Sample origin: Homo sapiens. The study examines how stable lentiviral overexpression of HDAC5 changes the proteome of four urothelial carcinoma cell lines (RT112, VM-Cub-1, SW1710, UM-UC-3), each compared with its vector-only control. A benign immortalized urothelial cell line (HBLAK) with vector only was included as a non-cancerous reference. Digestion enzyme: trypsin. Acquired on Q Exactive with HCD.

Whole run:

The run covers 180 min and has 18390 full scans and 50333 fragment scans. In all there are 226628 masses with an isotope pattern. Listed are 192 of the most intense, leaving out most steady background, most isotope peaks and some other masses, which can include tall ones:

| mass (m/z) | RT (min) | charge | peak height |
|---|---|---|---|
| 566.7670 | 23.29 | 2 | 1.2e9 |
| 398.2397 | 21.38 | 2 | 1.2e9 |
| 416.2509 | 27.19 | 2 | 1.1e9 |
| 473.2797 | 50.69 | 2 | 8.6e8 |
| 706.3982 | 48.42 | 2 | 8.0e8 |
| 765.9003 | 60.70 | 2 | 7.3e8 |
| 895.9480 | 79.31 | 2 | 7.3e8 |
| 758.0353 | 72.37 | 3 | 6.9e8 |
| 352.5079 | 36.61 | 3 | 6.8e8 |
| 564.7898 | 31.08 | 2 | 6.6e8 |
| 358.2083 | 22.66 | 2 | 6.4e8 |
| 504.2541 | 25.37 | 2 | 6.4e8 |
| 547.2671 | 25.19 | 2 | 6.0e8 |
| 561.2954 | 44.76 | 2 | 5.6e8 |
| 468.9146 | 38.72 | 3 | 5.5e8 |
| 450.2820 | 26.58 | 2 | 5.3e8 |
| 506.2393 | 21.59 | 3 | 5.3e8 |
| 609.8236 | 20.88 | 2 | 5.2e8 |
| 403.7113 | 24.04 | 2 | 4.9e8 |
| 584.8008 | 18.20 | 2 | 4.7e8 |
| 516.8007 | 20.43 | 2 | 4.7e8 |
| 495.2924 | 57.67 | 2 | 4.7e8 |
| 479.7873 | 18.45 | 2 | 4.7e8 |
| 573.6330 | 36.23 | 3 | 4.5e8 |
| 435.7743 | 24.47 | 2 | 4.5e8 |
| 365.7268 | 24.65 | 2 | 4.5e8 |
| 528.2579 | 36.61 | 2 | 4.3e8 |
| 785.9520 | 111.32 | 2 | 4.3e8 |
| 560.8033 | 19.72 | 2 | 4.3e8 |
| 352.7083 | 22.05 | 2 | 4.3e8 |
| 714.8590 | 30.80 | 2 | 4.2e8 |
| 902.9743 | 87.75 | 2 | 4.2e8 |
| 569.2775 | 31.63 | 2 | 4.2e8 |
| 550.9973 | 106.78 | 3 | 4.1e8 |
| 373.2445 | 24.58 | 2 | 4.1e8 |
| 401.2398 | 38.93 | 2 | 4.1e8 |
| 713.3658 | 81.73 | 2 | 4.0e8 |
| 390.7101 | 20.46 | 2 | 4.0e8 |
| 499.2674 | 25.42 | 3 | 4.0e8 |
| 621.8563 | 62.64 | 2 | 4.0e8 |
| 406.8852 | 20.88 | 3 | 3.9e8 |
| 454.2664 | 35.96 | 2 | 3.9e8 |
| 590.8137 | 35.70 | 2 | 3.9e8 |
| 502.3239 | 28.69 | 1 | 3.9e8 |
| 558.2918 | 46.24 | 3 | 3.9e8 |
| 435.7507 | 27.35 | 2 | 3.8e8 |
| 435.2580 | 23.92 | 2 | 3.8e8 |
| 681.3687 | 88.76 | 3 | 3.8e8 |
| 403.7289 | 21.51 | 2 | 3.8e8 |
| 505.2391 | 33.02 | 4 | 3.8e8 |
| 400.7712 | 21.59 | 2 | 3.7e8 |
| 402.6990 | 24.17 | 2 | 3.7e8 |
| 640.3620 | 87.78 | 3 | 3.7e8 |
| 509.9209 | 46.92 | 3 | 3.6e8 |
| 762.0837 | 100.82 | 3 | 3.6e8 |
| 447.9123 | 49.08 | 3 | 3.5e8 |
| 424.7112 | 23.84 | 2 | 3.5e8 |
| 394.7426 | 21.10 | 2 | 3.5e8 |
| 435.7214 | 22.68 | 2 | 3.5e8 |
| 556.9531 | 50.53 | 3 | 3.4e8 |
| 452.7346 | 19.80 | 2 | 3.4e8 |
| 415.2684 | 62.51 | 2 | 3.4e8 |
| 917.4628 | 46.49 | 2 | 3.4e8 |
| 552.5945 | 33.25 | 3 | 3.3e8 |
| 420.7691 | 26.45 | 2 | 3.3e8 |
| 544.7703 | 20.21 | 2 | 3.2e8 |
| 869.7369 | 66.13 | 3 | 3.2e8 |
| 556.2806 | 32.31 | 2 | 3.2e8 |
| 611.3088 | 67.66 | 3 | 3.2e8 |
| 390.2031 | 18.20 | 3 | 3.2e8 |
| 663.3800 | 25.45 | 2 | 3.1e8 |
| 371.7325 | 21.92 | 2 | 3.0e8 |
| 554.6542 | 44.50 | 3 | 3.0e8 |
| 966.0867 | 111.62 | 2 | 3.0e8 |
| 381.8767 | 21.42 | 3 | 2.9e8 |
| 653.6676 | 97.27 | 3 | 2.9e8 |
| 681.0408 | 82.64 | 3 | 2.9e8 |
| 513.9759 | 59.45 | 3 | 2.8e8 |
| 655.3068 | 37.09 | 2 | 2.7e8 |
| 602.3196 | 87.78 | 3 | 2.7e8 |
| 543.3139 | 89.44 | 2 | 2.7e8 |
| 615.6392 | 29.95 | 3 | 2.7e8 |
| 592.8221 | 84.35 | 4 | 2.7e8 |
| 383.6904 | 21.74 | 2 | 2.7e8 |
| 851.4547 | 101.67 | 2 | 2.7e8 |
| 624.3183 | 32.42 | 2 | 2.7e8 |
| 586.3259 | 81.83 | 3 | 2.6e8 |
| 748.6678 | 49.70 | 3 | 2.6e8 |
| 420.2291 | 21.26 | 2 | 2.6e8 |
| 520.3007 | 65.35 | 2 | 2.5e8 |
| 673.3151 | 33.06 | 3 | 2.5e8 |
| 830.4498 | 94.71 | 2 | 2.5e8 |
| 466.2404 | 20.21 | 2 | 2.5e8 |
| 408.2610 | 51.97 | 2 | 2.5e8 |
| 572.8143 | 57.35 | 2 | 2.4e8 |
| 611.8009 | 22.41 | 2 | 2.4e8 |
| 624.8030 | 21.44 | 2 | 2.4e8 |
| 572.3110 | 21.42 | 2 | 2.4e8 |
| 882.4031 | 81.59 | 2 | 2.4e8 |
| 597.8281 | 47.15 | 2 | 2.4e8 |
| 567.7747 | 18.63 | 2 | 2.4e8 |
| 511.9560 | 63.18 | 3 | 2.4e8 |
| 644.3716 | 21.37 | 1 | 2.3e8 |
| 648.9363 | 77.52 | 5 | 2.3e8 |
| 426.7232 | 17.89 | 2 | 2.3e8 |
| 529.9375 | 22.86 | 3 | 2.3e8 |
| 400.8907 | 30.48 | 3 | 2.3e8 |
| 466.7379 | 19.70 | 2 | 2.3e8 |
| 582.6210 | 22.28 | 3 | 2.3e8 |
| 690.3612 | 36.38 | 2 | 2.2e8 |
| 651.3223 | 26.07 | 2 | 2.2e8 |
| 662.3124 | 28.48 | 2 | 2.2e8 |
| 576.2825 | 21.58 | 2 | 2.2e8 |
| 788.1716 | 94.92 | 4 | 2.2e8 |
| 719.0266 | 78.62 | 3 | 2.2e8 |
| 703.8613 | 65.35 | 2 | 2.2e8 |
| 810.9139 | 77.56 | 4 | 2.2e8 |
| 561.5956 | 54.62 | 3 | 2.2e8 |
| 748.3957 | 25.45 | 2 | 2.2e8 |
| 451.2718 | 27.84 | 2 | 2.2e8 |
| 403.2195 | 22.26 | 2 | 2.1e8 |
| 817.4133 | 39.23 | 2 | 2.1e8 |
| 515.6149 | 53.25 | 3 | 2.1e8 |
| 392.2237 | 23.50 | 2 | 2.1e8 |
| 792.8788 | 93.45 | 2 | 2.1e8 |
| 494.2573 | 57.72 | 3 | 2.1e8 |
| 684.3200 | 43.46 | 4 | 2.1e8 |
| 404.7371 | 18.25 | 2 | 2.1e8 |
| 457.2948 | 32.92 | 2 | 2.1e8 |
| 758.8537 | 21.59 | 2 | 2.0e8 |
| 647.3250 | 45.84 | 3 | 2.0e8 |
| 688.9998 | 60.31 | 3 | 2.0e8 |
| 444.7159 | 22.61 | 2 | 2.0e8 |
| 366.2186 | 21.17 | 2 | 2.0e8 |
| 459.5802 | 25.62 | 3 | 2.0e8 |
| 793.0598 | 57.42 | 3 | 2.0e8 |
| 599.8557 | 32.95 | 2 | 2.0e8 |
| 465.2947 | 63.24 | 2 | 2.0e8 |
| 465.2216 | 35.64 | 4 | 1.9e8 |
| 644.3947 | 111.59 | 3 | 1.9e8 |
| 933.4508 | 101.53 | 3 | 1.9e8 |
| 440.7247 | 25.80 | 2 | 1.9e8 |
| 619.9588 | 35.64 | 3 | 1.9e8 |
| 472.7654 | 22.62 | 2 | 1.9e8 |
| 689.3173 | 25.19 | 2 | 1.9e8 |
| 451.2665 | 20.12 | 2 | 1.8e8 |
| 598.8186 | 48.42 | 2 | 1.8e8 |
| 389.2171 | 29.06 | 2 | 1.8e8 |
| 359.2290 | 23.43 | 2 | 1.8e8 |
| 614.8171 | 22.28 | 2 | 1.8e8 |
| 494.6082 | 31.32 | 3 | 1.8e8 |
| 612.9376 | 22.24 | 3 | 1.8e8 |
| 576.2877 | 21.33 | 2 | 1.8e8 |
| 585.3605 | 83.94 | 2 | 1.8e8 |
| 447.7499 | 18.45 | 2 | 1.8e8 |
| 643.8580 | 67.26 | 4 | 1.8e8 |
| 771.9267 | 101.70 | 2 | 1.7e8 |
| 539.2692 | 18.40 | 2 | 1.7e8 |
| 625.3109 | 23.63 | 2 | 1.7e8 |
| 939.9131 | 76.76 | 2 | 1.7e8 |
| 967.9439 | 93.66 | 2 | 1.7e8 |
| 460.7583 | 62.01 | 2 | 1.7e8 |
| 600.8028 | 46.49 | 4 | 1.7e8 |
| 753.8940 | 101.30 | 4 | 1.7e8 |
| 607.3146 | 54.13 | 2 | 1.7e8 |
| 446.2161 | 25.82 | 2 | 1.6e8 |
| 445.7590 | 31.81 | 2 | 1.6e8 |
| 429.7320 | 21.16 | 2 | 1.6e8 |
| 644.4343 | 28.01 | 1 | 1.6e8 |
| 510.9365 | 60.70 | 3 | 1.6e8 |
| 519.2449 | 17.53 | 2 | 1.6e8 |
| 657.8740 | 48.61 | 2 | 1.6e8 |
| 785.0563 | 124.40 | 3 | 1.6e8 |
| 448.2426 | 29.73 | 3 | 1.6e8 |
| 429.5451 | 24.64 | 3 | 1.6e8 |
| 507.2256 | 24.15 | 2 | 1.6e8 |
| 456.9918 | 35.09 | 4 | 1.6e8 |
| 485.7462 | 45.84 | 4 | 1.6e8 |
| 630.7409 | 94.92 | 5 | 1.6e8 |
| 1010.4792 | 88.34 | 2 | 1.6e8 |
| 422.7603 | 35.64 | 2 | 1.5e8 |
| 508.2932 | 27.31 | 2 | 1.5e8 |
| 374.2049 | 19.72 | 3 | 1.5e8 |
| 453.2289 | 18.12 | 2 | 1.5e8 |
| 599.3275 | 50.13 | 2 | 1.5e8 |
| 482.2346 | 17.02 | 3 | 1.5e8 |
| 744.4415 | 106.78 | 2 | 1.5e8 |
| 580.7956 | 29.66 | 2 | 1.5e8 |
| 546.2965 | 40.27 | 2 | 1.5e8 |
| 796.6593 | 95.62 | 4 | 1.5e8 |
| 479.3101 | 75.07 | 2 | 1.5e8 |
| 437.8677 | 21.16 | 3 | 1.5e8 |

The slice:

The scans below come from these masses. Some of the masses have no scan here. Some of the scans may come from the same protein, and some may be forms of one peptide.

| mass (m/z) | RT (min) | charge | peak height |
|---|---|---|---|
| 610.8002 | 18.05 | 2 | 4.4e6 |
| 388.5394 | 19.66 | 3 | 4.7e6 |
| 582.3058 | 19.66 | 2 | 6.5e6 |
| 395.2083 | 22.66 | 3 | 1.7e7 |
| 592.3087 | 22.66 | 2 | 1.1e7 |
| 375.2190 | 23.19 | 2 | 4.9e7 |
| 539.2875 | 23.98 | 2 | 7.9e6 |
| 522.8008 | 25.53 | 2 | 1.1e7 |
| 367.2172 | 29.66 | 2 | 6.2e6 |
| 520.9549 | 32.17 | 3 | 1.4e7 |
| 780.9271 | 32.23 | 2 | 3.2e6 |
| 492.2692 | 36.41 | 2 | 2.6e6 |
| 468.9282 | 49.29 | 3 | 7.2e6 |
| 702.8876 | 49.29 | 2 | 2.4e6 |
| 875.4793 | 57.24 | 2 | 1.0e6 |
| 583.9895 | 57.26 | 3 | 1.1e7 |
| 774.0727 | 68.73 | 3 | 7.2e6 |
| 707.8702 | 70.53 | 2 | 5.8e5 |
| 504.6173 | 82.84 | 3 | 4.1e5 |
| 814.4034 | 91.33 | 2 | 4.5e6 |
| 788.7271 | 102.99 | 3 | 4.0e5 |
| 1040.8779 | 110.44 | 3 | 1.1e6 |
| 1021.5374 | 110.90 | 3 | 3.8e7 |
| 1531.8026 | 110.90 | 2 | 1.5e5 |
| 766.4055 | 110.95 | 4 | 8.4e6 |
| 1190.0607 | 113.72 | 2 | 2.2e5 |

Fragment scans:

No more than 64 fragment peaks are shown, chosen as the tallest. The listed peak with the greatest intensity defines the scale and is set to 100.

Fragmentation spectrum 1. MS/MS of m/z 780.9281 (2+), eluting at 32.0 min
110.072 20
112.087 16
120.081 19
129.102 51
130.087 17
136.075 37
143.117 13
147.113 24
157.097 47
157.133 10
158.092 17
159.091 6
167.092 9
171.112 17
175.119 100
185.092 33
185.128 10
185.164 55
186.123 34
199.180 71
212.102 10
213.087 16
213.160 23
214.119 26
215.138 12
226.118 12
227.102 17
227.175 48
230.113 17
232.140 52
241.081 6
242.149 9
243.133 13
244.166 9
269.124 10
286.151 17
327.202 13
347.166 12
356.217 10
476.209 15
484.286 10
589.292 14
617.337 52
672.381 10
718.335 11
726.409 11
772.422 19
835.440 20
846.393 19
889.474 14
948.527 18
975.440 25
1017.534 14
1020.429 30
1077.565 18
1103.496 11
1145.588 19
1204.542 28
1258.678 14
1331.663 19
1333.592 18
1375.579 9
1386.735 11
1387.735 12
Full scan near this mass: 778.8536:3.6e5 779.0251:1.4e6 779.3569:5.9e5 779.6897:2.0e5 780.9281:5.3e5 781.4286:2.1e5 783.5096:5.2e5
Peptide call: VIDRELYQQLQR
Probability: 99%
From: Plectin (PLEC, Q15149)
Ions assigned: 112.087 R-17 immonium, 136.075 Y immonium, 158.092 y1-17, 175.119 y1, 185.164 a2, 213.160 b2, 286.151 y2-17, 484.286 b4, 617.337 y9^2, 672.381 y5, 726.409 b6, 835.440 y6, 889.474 b7, 948.527 y7, 1017.534 b8, 1077.565 y8, 1145.588 b9, 1258.678 b10, 1331.663 y10-17, 1386.735 b11, 1387.735 b11 M+1

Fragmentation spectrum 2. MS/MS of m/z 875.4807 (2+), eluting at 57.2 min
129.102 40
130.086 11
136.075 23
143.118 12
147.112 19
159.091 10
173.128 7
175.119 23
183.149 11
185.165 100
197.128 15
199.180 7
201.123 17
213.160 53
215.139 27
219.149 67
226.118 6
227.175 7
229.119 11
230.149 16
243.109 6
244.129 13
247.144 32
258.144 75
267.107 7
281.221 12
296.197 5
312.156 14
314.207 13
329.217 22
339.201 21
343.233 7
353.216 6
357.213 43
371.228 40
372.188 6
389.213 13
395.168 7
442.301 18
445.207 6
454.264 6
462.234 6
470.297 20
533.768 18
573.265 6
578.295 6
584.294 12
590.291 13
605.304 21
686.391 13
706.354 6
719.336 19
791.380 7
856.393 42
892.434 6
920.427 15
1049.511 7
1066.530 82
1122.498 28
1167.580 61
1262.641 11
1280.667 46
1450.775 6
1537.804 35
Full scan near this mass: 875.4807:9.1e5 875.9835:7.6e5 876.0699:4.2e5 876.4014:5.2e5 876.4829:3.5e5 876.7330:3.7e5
Peptide call: IVSGIITPIHEQWEK
Probability: 99%
From: Proteasome inhibitor PI31 subunit (PSMF1, Q92530)
Ions assigned: 129.102 y1-18, 130.086 y1-17, 147.112 y1, 159.091 W immonium, 185.165 a2, 197.128 int IT-18, 199.180 int II-28, 213.160 b2, 215.139 int IT, 226.118 int VSG-18, 227.175 int II, 244.129 int VSG, 258.144 y2-18, 267.107 int HE, 329.217 a4, 339.201 b4-18, 357.213 b4, 371.228 int SGII, 395.168 int HEQ, 442.301 a5, 445.207 y3-17, 462.234 y3, 470.297 b5, 533.768 y8^2, 573.265 y4-17, 584.294 y9^2, 590.291 y4, 605.304 int PIHEQ, 719.336 y5, 791.380 int PIHEQW, 856.393 y6, 1049.511 y8-17, 1066.530 y8, 1167.580 y9, 1262.641 y10-18, 1280.667 y10, 1450.775 y12, 1537.804 y13

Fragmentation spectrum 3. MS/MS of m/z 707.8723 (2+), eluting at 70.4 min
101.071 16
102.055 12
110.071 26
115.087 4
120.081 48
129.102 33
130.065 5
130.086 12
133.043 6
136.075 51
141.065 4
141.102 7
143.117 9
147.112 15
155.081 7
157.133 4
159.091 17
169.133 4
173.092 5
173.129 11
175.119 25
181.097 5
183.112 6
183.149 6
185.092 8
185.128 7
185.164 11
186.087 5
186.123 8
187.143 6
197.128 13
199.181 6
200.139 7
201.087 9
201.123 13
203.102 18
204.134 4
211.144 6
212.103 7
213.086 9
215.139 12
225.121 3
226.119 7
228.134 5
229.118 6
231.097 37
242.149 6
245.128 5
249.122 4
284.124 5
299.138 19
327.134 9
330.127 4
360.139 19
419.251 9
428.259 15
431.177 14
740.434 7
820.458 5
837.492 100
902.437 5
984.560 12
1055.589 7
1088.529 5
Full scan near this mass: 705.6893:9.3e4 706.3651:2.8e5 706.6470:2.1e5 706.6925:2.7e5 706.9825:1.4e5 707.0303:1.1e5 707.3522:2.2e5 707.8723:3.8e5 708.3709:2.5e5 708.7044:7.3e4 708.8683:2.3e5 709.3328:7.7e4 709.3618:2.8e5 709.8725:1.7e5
Peptide call: TEEAFPGGPLGALR
Probability: 90%
From: Elongator complex protein 5 (ELP5, Q8TE02)
Ions assigned: 102.055 E immonium, 120.081 F immonium, 175.119 y1, 203.102 a2, 212.103 int PGG, 213.086 b2-18, 231.097 b2, 242.149 int LGA, 330.127 int EEA, 360.139 b3, 419.251 y9^2, 431.177 b4, 740.434 y8, 820.458 y9-17, 837.492 y9, 984.560 y10, 1055.589 y11

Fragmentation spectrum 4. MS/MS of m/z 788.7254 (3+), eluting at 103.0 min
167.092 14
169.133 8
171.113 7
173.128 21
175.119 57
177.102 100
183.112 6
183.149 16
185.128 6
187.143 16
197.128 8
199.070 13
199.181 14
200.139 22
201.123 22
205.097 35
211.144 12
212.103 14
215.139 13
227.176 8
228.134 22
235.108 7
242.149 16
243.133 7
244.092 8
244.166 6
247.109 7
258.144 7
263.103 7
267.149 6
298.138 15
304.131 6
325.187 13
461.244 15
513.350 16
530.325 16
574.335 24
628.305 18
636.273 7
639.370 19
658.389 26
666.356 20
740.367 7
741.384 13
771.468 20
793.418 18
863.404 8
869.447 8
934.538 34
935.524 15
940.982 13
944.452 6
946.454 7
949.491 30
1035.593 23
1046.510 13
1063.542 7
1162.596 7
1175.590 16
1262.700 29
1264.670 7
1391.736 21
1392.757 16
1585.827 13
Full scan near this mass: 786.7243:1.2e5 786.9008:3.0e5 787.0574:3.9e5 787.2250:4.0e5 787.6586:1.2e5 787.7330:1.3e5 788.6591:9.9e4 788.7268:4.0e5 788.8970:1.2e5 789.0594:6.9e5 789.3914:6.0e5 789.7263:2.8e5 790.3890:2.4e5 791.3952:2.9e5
Peptide call: GFFDPNTH[+57.0215]ENLTYLQLLER
Probability: 85%
From: Plectin (PLEC, Q15149) (or a close relative)
Ions assigned: 175.119 y1, 177.102 a2, 187.143 int LT-28, 197.128 int LT-18, 199.181 int LL-28, 200.139 int NL-28, 205.097 b2, 212.103 int PN, 215.139 int LT, 227.176 int LL, 228.134 int NL, 235.108 int FD-28, 242.149 int LQ, 243.133 int LE, 244.092 int EN, 263.103 int FD, 530.325 y4, 636.273 int PNTH[+57.0215]E, 658.389 y5, 771.468 y6, 793.418 y12^2, 934.538 y7, 940.982 y15-17^2, 949.491 y15^2, 1035.593 y8, 1262.700 y10, 1391.736 y11, 1585.827 y12

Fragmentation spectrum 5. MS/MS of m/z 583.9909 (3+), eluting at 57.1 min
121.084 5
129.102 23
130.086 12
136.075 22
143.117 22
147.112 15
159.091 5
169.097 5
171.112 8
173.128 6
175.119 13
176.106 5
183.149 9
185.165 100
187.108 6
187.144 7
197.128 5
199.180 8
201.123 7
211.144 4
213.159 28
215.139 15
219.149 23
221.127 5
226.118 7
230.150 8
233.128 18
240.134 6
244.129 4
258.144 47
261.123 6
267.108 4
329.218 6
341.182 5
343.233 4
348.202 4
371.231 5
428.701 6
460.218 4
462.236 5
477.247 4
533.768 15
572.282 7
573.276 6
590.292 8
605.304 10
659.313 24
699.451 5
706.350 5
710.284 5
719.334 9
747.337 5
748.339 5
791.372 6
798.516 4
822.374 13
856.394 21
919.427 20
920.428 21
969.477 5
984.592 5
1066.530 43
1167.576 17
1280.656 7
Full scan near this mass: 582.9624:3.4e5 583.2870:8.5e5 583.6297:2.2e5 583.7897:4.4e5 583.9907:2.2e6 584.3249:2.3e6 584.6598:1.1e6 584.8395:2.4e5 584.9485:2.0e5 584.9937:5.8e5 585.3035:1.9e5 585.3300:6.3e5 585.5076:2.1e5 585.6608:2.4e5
Same neutral mass as scan 2, at another charge and at about the same time. Shared peaks include that scan's y3, y4, y5, y6, y8, y8^2, y9 and y10.
Peptide call: IVSGIITPIHEQWEK
Probability: 99%
From: Proteasome inhibitor PI31 subunit (PSMF1, Q92530)
Ions assigned: 129.102 y1-18, 130.086 y1-17, 143.117 int GI-28, 147.112 y1, 159.091 W immonium, 169.097 int VS-18, 171.112 int GI, 183.149 int PI-28, 185.165 a2, 187.108 int VS, 187.144 int IT-28, 197.128 int IT-18, 211.144 int PI, 213.159 b2, 215.139 int IT, 226.118 int VSG-18, 244.129 int VSG, 258.144 y2-18, 267.108 int HE, 348.202 int PIH, 371.231 int SGII, 428.701 y6^2, 462.236 y3, 477.247 int PIHE, 533.768 y8^2, 572.282 y4-18, 590.292 y4, 605.304 int PIHEQ, 719.334 y5, 856.394 y6, 969.477 y7, 1066.530 y8, 1167.576 y9, 1280.656 y10

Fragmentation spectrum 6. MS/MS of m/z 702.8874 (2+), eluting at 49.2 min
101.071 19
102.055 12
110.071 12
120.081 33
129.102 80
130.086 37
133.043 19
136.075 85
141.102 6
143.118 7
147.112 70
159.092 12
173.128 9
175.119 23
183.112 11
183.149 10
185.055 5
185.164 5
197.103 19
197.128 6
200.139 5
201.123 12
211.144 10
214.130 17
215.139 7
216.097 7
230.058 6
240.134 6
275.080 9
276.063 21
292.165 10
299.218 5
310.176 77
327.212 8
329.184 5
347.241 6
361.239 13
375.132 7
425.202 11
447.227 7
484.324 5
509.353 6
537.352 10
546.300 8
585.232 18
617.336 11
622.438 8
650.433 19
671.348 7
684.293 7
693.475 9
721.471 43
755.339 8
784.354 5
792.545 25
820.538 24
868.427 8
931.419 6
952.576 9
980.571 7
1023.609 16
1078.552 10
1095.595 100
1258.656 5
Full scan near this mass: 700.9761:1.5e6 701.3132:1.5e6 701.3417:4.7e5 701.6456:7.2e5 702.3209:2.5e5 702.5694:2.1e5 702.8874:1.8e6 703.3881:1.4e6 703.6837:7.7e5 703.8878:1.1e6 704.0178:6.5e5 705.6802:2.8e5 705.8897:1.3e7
Peptide call: GRLPLLAVC[+57.0215]DYK
Probability: 99%
From: Plectin (PLEC, Q15149)
Ions assigned: 129.102 y1-18, 130.086 y1-17, 133.043 C(cam) immonium, 136.075 Y immonium, 147.112 y1, 183.149 int LP-28, 197.103 b2-17, 211.144 int LP, 214.130 b2, 276.063 int C[+57.0215]D, 292.165 y2-18, 299.218 a3, 310.176 y2, 327.212 b3, 361.239 b7^2, 375.132 int VC[+57.0215]D, 425.202 y3, 509.353 a5, 537.352 b5, 585.232 y4, 622.438 a6, 650.433 b6, 693.475 a7, 721.471 b7, 755.339 y6, 792.545 a8, 820.538 b8, 868.427 y7, 952.576 a9, 980.571 b9, 1078.552 y9, 1095.595 b10, 1258.656 b11

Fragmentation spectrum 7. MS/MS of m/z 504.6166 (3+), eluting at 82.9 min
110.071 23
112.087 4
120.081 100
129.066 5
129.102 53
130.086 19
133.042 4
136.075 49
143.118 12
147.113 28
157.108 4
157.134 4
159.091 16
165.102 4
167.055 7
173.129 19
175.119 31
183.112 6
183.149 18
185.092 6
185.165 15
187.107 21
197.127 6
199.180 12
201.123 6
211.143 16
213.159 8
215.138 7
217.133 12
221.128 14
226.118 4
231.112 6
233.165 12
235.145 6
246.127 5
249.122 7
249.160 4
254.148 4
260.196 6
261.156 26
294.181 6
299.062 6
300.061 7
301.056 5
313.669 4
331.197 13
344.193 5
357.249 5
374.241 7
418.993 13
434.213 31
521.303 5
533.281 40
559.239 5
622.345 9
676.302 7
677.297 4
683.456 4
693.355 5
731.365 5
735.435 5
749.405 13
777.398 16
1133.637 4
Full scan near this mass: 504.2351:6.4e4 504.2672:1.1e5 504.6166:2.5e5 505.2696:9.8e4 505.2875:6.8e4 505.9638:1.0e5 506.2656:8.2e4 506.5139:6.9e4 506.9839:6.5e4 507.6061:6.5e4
Peptide call: RYNVPFLTFINK
Probability: 99%
From: Elongation factor G, mitochondrial (GFM1, Q96RP9)
Ions assigned: 112.087 R-17 immonium, 120.081 F immonium, 129.102 y1-18, 130.086 y1-17, 136.075 Y immonium, 147.113 y1, 197.127 int VP, 215.138 int LT, 221.128 int TF-28, 231.112 int TF-18, 249.122 int TF, 261.156 y2, 344.193 int VPF, 374.241 y3, 434.213 b3, 521.303 y4, 533.281 b4, 622.345 y5, 735.435 y6, 749.405 a6, 777.398 b6

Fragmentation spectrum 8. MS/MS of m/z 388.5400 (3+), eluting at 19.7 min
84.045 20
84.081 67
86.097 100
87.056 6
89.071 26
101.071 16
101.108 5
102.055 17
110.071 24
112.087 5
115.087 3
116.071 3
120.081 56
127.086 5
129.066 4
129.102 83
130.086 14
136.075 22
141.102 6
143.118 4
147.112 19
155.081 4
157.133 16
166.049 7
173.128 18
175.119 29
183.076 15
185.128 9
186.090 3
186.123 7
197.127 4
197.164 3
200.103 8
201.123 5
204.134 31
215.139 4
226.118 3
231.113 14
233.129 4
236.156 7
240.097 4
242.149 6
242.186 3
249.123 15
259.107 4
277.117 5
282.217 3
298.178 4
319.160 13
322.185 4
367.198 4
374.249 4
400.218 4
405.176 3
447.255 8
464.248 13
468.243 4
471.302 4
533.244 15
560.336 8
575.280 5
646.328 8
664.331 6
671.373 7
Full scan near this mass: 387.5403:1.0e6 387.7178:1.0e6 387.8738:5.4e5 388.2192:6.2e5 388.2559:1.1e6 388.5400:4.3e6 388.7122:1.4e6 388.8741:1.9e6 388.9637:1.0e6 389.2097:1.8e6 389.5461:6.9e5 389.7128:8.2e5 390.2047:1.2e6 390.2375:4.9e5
Peptide call: AQFEQLKDGK
Probability: 99%
From: Plectin (PLEC, Q15149)
Ions assigned: 84.045 E-18 immonium, 84.081 K-17 immonium, 86.097 L/I immonium, 101.071 Q immonium, 101.108 K immonium, 102.055 E immonium, 120.081 F immonium, 129.102 y1-18, 130.086 y1-17, 147.112 y1, 183.076 b2-17, 186.123 y2-18, 200.103 b2, 204.134 y2, 319.160 y3, 400.218 y7-18^2, 405.176 int QFE, 447.255 y4, 560.336 y5, 671.373 y6-17

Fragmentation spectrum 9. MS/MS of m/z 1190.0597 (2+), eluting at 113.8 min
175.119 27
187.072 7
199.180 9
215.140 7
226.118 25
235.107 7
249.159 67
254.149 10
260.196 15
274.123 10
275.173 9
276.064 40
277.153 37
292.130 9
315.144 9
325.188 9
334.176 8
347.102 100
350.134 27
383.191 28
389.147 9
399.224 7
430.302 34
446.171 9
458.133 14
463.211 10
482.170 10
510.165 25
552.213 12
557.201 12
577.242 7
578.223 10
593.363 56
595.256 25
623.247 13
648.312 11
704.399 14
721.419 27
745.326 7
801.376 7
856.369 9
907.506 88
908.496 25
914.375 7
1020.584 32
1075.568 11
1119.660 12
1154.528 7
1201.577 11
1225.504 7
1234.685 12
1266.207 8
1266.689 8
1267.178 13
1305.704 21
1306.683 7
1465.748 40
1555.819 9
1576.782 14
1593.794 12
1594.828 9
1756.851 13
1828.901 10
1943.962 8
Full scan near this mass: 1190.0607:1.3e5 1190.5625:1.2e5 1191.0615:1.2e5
Peptide call: YLC[+57.0215]DAYQC[+57.0215]ADVIWQYGLLK
Probability: 99%
From: Glutathione S-transferase LANCL1 (LANCL1, O43813)
Ions assigned: 187.072 int DA, 235.107 int AY, 249.159 a2, 260.196 y2, 274.123 int LC[+57.0215], 276.064 int C[+57.0215]D, 277.153 b2, 292.130 int YQ, 315.144 int WQ, 334.176 int YGL, 347.102 int C[+57.0215]DA, 350.134 int DAY, 389.147 int LC[+57.0215]D, 399.224 int ADVI, 430.302 y4, 446.171 int C[+57.0215]ADV, 510.165 int C[+57.0215]DAY, 552.213 b4, 593.363 y5, 595.256 a5, 623.247 b5, 704.399 y6-17, 721.419 y6, 907.506 y7, 914.375 b7, 1020.584 y8, 1119.660 y9, 1234.685 y10, 1305.704 y11, 1465.748 y12, 1576.782 y13-17, 1593.794 y13, 1756.851 y14

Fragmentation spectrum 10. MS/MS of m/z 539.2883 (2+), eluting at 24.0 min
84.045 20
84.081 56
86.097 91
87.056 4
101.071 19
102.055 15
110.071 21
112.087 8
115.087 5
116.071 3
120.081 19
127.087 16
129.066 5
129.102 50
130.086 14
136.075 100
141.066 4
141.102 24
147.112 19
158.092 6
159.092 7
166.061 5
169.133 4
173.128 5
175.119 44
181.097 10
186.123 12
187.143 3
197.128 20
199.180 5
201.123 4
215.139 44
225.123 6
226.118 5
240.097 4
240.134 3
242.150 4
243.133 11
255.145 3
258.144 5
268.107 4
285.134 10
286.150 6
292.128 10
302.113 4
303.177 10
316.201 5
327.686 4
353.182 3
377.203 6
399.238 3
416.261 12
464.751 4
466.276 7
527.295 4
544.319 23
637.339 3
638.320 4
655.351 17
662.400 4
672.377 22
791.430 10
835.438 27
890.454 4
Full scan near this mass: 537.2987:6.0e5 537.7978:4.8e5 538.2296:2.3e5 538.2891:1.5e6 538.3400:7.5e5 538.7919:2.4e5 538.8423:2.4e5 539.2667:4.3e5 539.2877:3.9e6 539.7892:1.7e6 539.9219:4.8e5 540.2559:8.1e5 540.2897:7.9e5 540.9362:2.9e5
Relative to scan 1, this peptide measures about 483.28 Da lighter. Recurring here: scan 1's y1, y5 and y6. Shifted by that mass: scan 1's b6 to 243.133 (b2 here).
Peptide call: ELYQQLQR
Probability: 99%
From: Plectin (PLEC, Q15149)
Ions assigned: 84.045 E-18 immonium, 86.097 L/I immonium, 101.071 Q immonium, 102.055 a1, 112.087 R-17 immonium, 136.075 Y immonium, 158.092 y1-17, 175.119 y1, 215.139 a2, 225.123 b2-18, 242.150 int QL, 243.133 b2, 286.150 y2-17, 292.128 int YQ, 303.177 y2, 399.238 y3-17, 416.261 y3, 527.295 y4-17, 544.319 y4, 655.351 y5-17, 672.377 y5, 835.438 y6

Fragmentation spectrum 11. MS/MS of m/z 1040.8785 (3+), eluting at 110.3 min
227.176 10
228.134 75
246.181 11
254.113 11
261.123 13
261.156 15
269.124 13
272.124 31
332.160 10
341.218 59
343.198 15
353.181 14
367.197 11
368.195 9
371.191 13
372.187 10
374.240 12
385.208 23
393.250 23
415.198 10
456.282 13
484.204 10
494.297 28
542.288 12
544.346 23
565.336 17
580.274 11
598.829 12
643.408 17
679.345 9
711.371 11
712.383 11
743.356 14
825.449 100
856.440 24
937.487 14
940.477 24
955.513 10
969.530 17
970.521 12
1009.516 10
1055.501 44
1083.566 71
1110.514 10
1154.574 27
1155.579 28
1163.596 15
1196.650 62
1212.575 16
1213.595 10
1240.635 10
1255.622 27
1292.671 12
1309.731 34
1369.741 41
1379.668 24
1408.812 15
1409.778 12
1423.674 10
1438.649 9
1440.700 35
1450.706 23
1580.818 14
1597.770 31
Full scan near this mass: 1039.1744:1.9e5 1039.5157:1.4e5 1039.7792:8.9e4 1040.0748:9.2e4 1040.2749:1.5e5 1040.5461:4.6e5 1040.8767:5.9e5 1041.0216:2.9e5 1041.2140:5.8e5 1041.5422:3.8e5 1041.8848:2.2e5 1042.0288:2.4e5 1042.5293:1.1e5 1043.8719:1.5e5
Peptide call: NIILEEGK[+58.0055]EILVGDVGQTVDDPYATFVK
Probability: 35%
From: Cofilin-1 (CFL1, P23528), if the peptide is right
Ions assigned: 227.176 int II, 228.134 b2, 246.181 y2, 261.123 int PY, 272.124 int VGD, 332.160 int PYA, 341.218 b3, 371.191 int VGDV, 385.208 int LVGD, 393.250 y3, 494.297 y4, 565.336 y5, 580.274 int PYATF, 679.345 int PYATFV, 711.371 y6-17, 712.383 b6, 825.449 y7, 940.477 y8, 955.513 b8, 1055.501 y9, 1154.574 y10, 1155.579 y10 M+1, 1255.622 y11, 1409.778 b12, 1423.674 y13-17, 1440.700 y13

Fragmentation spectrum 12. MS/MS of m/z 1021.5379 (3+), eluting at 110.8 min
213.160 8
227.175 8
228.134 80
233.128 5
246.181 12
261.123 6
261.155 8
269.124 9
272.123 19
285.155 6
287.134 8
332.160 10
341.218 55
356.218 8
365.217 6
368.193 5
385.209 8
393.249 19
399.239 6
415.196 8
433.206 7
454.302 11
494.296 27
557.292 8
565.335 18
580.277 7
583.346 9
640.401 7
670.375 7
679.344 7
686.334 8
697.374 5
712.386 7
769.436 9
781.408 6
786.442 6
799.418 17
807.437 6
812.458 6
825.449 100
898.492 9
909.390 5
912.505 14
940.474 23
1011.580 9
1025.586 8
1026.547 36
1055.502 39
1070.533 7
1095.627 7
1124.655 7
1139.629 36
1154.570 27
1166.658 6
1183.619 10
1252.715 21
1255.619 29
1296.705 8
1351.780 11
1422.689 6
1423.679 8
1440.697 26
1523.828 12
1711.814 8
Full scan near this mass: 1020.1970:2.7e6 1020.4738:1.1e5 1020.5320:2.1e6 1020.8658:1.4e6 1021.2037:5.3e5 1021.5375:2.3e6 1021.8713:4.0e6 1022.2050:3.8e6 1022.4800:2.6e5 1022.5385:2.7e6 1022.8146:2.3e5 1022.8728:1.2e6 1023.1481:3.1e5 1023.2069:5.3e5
Peptide call: NIILEEGKEILVGDVGQTVDDPYATFVK
Probability: 99%
From: Cofilin-1 (CFL1, P23528)
Ions assigned: 213.160 int LV, 227.175 int II, 228.134 b2, 233.128 int PY-28, 246.181 y2, 261.123 int PY, 269.124 int GQT-18, 272.123 int VGD, 285.155 int VGQ, 287.134 int GQT, 332.160 int PYA, 341.218 b3, 356.218 int ILE, 385.209 int LVGD, 393.249 y3, 433.206 int PYAT, 454.302 b4, 494.296 y4, 565.335 y5, 580.277 int PYATF, 583.346 b5, 679.344 int PYATFV, 712.386 b6, 807.437 y7-18, 825.449 y7, 940.474 y8, 1026.547 b9, 1055.502 y9, 1139.629 b10, 1154.570 y10, 1252.715 b11, 1255.619 y11, 1351.780 b12, 1422.689 y13-18, 1423.679 y13-17, 1440.697 y13, 1523.828 b14, 1711.814 y16

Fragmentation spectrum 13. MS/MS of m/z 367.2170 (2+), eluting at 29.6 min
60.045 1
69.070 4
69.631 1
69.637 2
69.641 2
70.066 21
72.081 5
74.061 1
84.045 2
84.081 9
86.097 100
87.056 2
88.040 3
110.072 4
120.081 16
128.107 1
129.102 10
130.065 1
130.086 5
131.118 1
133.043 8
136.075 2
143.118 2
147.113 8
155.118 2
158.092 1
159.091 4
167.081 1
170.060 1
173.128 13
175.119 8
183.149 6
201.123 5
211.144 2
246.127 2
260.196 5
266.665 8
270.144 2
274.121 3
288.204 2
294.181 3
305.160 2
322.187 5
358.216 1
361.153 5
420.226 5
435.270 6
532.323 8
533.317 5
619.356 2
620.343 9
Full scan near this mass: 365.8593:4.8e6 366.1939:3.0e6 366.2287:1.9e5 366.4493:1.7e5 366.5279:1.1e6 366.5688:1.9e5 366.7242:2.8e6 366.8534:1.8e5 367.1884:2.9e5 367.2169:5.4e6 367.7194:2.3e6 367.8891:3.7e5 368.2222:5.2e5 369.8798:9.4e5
Peptide call: SIMAALK
Probability: 80%
From: Isoform 3 of DNA ligase 1 (LIG1, P18858-3), if the peptide is right
Ions assigned: 60.045 a1, 84.081 K-17 immonium, 86.097 L/I immonium, 129.102 y1-18, 130.086 y1-17, 147.113 y1, 173.128 a2, 201.123 b2, 260.196 y2, 274.121 int MAA, 358.216 precursor-18^2, 533.317 y5

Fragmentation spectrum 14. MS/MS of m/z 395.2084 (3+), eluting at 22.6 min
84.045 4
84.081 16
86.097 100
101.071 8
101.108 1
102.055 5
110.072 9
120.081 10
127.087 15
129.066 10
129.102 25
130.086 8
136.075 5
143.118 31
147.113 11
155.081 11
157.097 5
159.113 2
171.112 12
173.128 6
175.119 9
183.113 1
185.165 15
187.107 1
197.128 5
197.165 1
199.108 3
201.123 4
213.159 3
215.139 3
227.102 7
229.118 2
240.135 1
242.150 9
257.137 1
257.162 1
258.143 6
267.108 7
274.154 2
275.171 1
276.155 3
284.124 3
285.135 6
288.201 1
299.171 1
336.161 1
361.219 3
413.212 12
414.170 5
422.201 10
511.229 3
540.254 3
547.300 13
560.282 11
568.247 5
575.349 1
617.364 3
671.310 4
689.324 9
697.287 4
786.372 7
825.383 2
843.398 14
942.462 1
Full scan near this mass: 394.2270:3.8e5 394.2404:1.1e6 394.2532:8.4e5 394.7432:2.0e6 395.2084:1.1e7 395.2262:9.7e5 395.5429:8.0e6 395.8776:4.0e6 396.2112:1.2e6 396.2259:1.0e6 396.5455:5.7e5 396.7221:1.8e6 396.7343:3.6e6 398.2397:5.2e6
Peptide call: AGLVGPEFHEK
Probability: 99%
From: Plectin (PLEC, Q15149)
Ions assigned: 84.045 E-18 immonium, 84.081 K-17 immonium, 86.097 L/I immonium, 101.071 a2, 101.108 K immonium, 102.055 E immonium, 110.072 H immonium, 120.081 F immonium, 127.087 int GP-28, 129.066 b2, 129.102 y1-18, 130.086 y1-17, 143.118 int GL-28, 147.113 y1, 155.081 int GP, 157.097 int VG, 171.112 int GL, 185.165 int LV-28, 199.108 int PE-28, 213.159 int LV, 227.102 int PE, 242.150 b3, 257.137 int FH-28, 258.143 y2-18, 267.108 int HE, 276.155 y2, 284.124 int GPE, 285.135 int FH, 336.161 y5-18^2, 413.212 y3, 422.201 y7^2, 511.229 int PEFH, 560.282 y4, 671.310 y5-18, 689.324 y5, 786.372 y6, 825.383 y7-18, 843.398 y7, 942.462 y8

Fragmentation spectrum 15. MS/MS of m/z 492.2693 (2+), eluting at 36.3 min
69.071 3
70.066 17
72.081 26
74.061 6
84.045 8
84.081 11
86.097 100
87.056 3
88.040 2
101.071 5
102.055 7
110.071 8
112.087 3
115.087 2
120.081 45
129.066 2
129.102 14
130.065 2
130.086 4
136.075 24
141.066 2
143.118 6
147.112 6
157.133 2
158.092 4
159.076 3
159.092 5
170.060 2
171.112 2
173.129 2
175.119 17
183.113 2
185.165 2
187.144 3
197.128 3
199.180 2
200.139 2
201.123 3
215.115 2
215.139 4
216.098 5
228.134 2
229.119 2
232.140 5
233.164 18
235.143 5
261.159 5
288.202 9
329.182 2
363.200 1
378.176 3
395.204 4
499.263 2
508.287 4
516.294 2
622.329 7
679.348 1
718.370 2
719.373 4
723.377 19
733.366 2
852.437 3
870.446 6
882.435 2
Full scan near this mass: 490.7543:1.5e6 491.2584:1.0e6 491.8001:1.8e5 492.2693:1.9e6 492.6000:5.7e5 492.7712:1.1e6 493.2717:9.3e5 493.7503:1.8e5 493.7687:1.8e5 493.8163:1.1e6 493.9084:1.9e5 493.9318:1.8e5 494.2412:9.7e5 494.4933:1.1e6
Peptide call: IFTNLYGR
Probability: 99%
From: NADH dehydrogenase [ubiquinone] flavoprotein 1, mitochondrial (NDUFV1, P49821)
Ions assigned: 74.061 T immonium, 86.097 L/I immonium, 87.056 N immonium, 112.087 R-17 immonium, 120.081 F immonium, 136.075 Y immonium, 158.092 y1-17, 175.119 y1, 200.139 int NL-28, 215.115 y2-17, 216.098 int TN, 228.134 int NL, 232.140 y2, 233.164 a2, 261.159 b2, 329.182 int TNL, 378.176 y3-17, 395.204 y3, 508.287 y4, 622.329 y5, 723.377 y6, 852.437 y7-18, 870.446 y7

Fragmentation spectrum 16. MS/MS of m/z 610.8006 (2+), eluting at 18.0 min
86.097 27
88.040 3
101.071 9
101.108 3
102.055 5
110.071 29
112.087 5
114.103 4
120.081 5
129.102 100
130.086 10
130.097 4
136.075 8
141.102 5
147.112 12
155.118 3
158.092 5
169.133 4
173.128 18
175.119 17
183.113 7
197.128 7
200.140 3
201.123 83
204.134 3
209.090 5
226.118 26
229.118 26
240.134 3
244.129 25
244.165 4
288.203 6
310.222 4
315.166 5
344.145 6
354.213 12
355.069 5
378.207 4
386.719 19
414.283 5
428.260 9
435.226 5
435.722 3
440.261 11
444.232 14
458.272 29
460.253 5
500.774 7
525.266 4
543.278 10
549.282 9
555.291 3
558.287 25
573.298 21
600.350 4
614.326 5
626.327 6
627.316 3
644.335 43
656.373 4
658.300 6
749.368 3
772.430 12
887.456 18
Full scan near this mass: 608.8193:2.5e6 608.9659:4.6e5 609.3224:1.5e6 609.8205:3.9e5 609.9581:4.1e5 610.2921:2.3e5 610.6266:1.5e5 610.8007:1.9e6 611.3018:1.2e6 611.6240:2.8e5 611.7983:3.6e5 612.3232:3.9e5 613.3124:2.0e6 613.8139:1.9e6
Peptide call: DLDKADSM[+57.0215]IR
Probability: 70%
From: Plectin (PLEC, Q15149), if the peptide is right
Ions assigned: 86.097 L/I immonium, 88.040 a1, 101.108 K immonium, 112.087 R-17 immonium, 158.092 y1-17, 175.119 y1, 201.123 a2, 229.118 b2, 288.203 y2, 315.166 int DKA, 344.145 b3, 525.266 b5-18, 543.278 b5, 658.300 b6

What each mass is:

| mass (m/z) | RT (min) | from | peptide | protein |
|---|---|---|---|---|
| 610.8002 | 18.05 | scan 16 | DLDKADSM[+57.0215]IR (uncertain) | PLEC, if the peptide is right |
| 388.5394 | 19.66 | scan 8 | AQFEQLKDGK | PLEC |
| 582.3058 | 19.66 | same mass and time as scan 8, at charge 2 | AQFEQLKDGK | PLEC |
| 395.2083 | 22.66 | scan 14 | AGLVGPEFHEK | PLEC |
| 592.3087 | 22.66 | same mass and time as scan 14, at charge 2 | AGLVGPEFHEK | PLEC |
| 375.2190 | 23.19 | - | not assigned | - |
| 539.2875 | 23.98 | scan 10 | ELYQQLQR | PLEC |
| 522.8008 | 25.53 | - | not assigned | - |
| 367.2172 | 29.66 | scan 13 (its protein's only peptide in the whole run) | SIMAALK (uncertain) | LIG1, if the peptide is right (rests on one peptide) |
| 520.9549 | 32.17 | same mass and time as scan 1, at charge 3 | VIDRELYQQLQR | PLEC |
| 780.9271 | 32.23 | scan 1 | VIDRELYQQLQR | PLEC |
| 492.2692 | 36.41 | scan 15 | IFTNLYGR | NDUFV1 |
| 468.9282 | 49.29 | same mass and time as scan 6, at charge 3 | GRLPLLAVC[+57.0215]DYK | PLEC |
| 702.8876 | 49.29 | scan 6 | GRLPLLAVC[+57.0215]DYK | PLEC |
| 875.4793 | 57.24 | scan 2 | IVSGIITPIHEQWEK | PSMF1 |
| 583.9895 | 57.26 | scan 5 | IVSGIITPIHEQWEK | PSMF1 |
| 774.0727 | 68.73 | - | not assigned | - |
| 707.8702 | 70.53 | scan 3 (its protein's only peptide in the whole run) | TEEAFPGGPLGALR | ELP5 (rests on one peptide) |
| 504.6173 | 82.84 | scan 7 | RYNVPFLTFINK | GFM1 |
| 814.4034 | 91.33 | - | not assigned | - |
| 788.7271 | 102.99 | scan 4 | GFFDPNTH[+57.0215]ENLTYLQLLER | PLEC (or a close relative) |
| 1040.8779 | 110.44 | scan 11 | NIILEEGK[+58.0055]EILVGDVGQTVDDPYATFVK (only a guess) | CFL1, if the peptide is right |
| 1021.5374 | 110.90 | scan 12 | NIILEEGKEILVGDVGQTVDDPYATFVK | CFL1 |
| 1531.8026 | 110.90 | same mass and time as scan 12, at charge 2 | NIILEEGKEILVGDVGQTVDDPYATFVK | CFL1 |
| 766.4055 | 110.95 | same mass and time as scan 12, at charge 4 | NIILEEGKEILVGDVGQTVDDPYATFVK | CFL1 |
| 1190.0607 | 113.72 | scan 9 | YLC[+57.0215]DAYQC[+57.0215]ADVIWQYGLLK | LANCL1 |

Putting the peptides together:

- Scans 1, 4, 6, 8, 10 and 14: 6 peptides of Plectin (PLEC, Q15149). These scans cover residues 942-953, 2989-3007, 3128-3139, 3221-3231 and 3463-3472 of its 4684 residues. 1 of the peptides could also come from a close relative. Scan 16 may belong here too.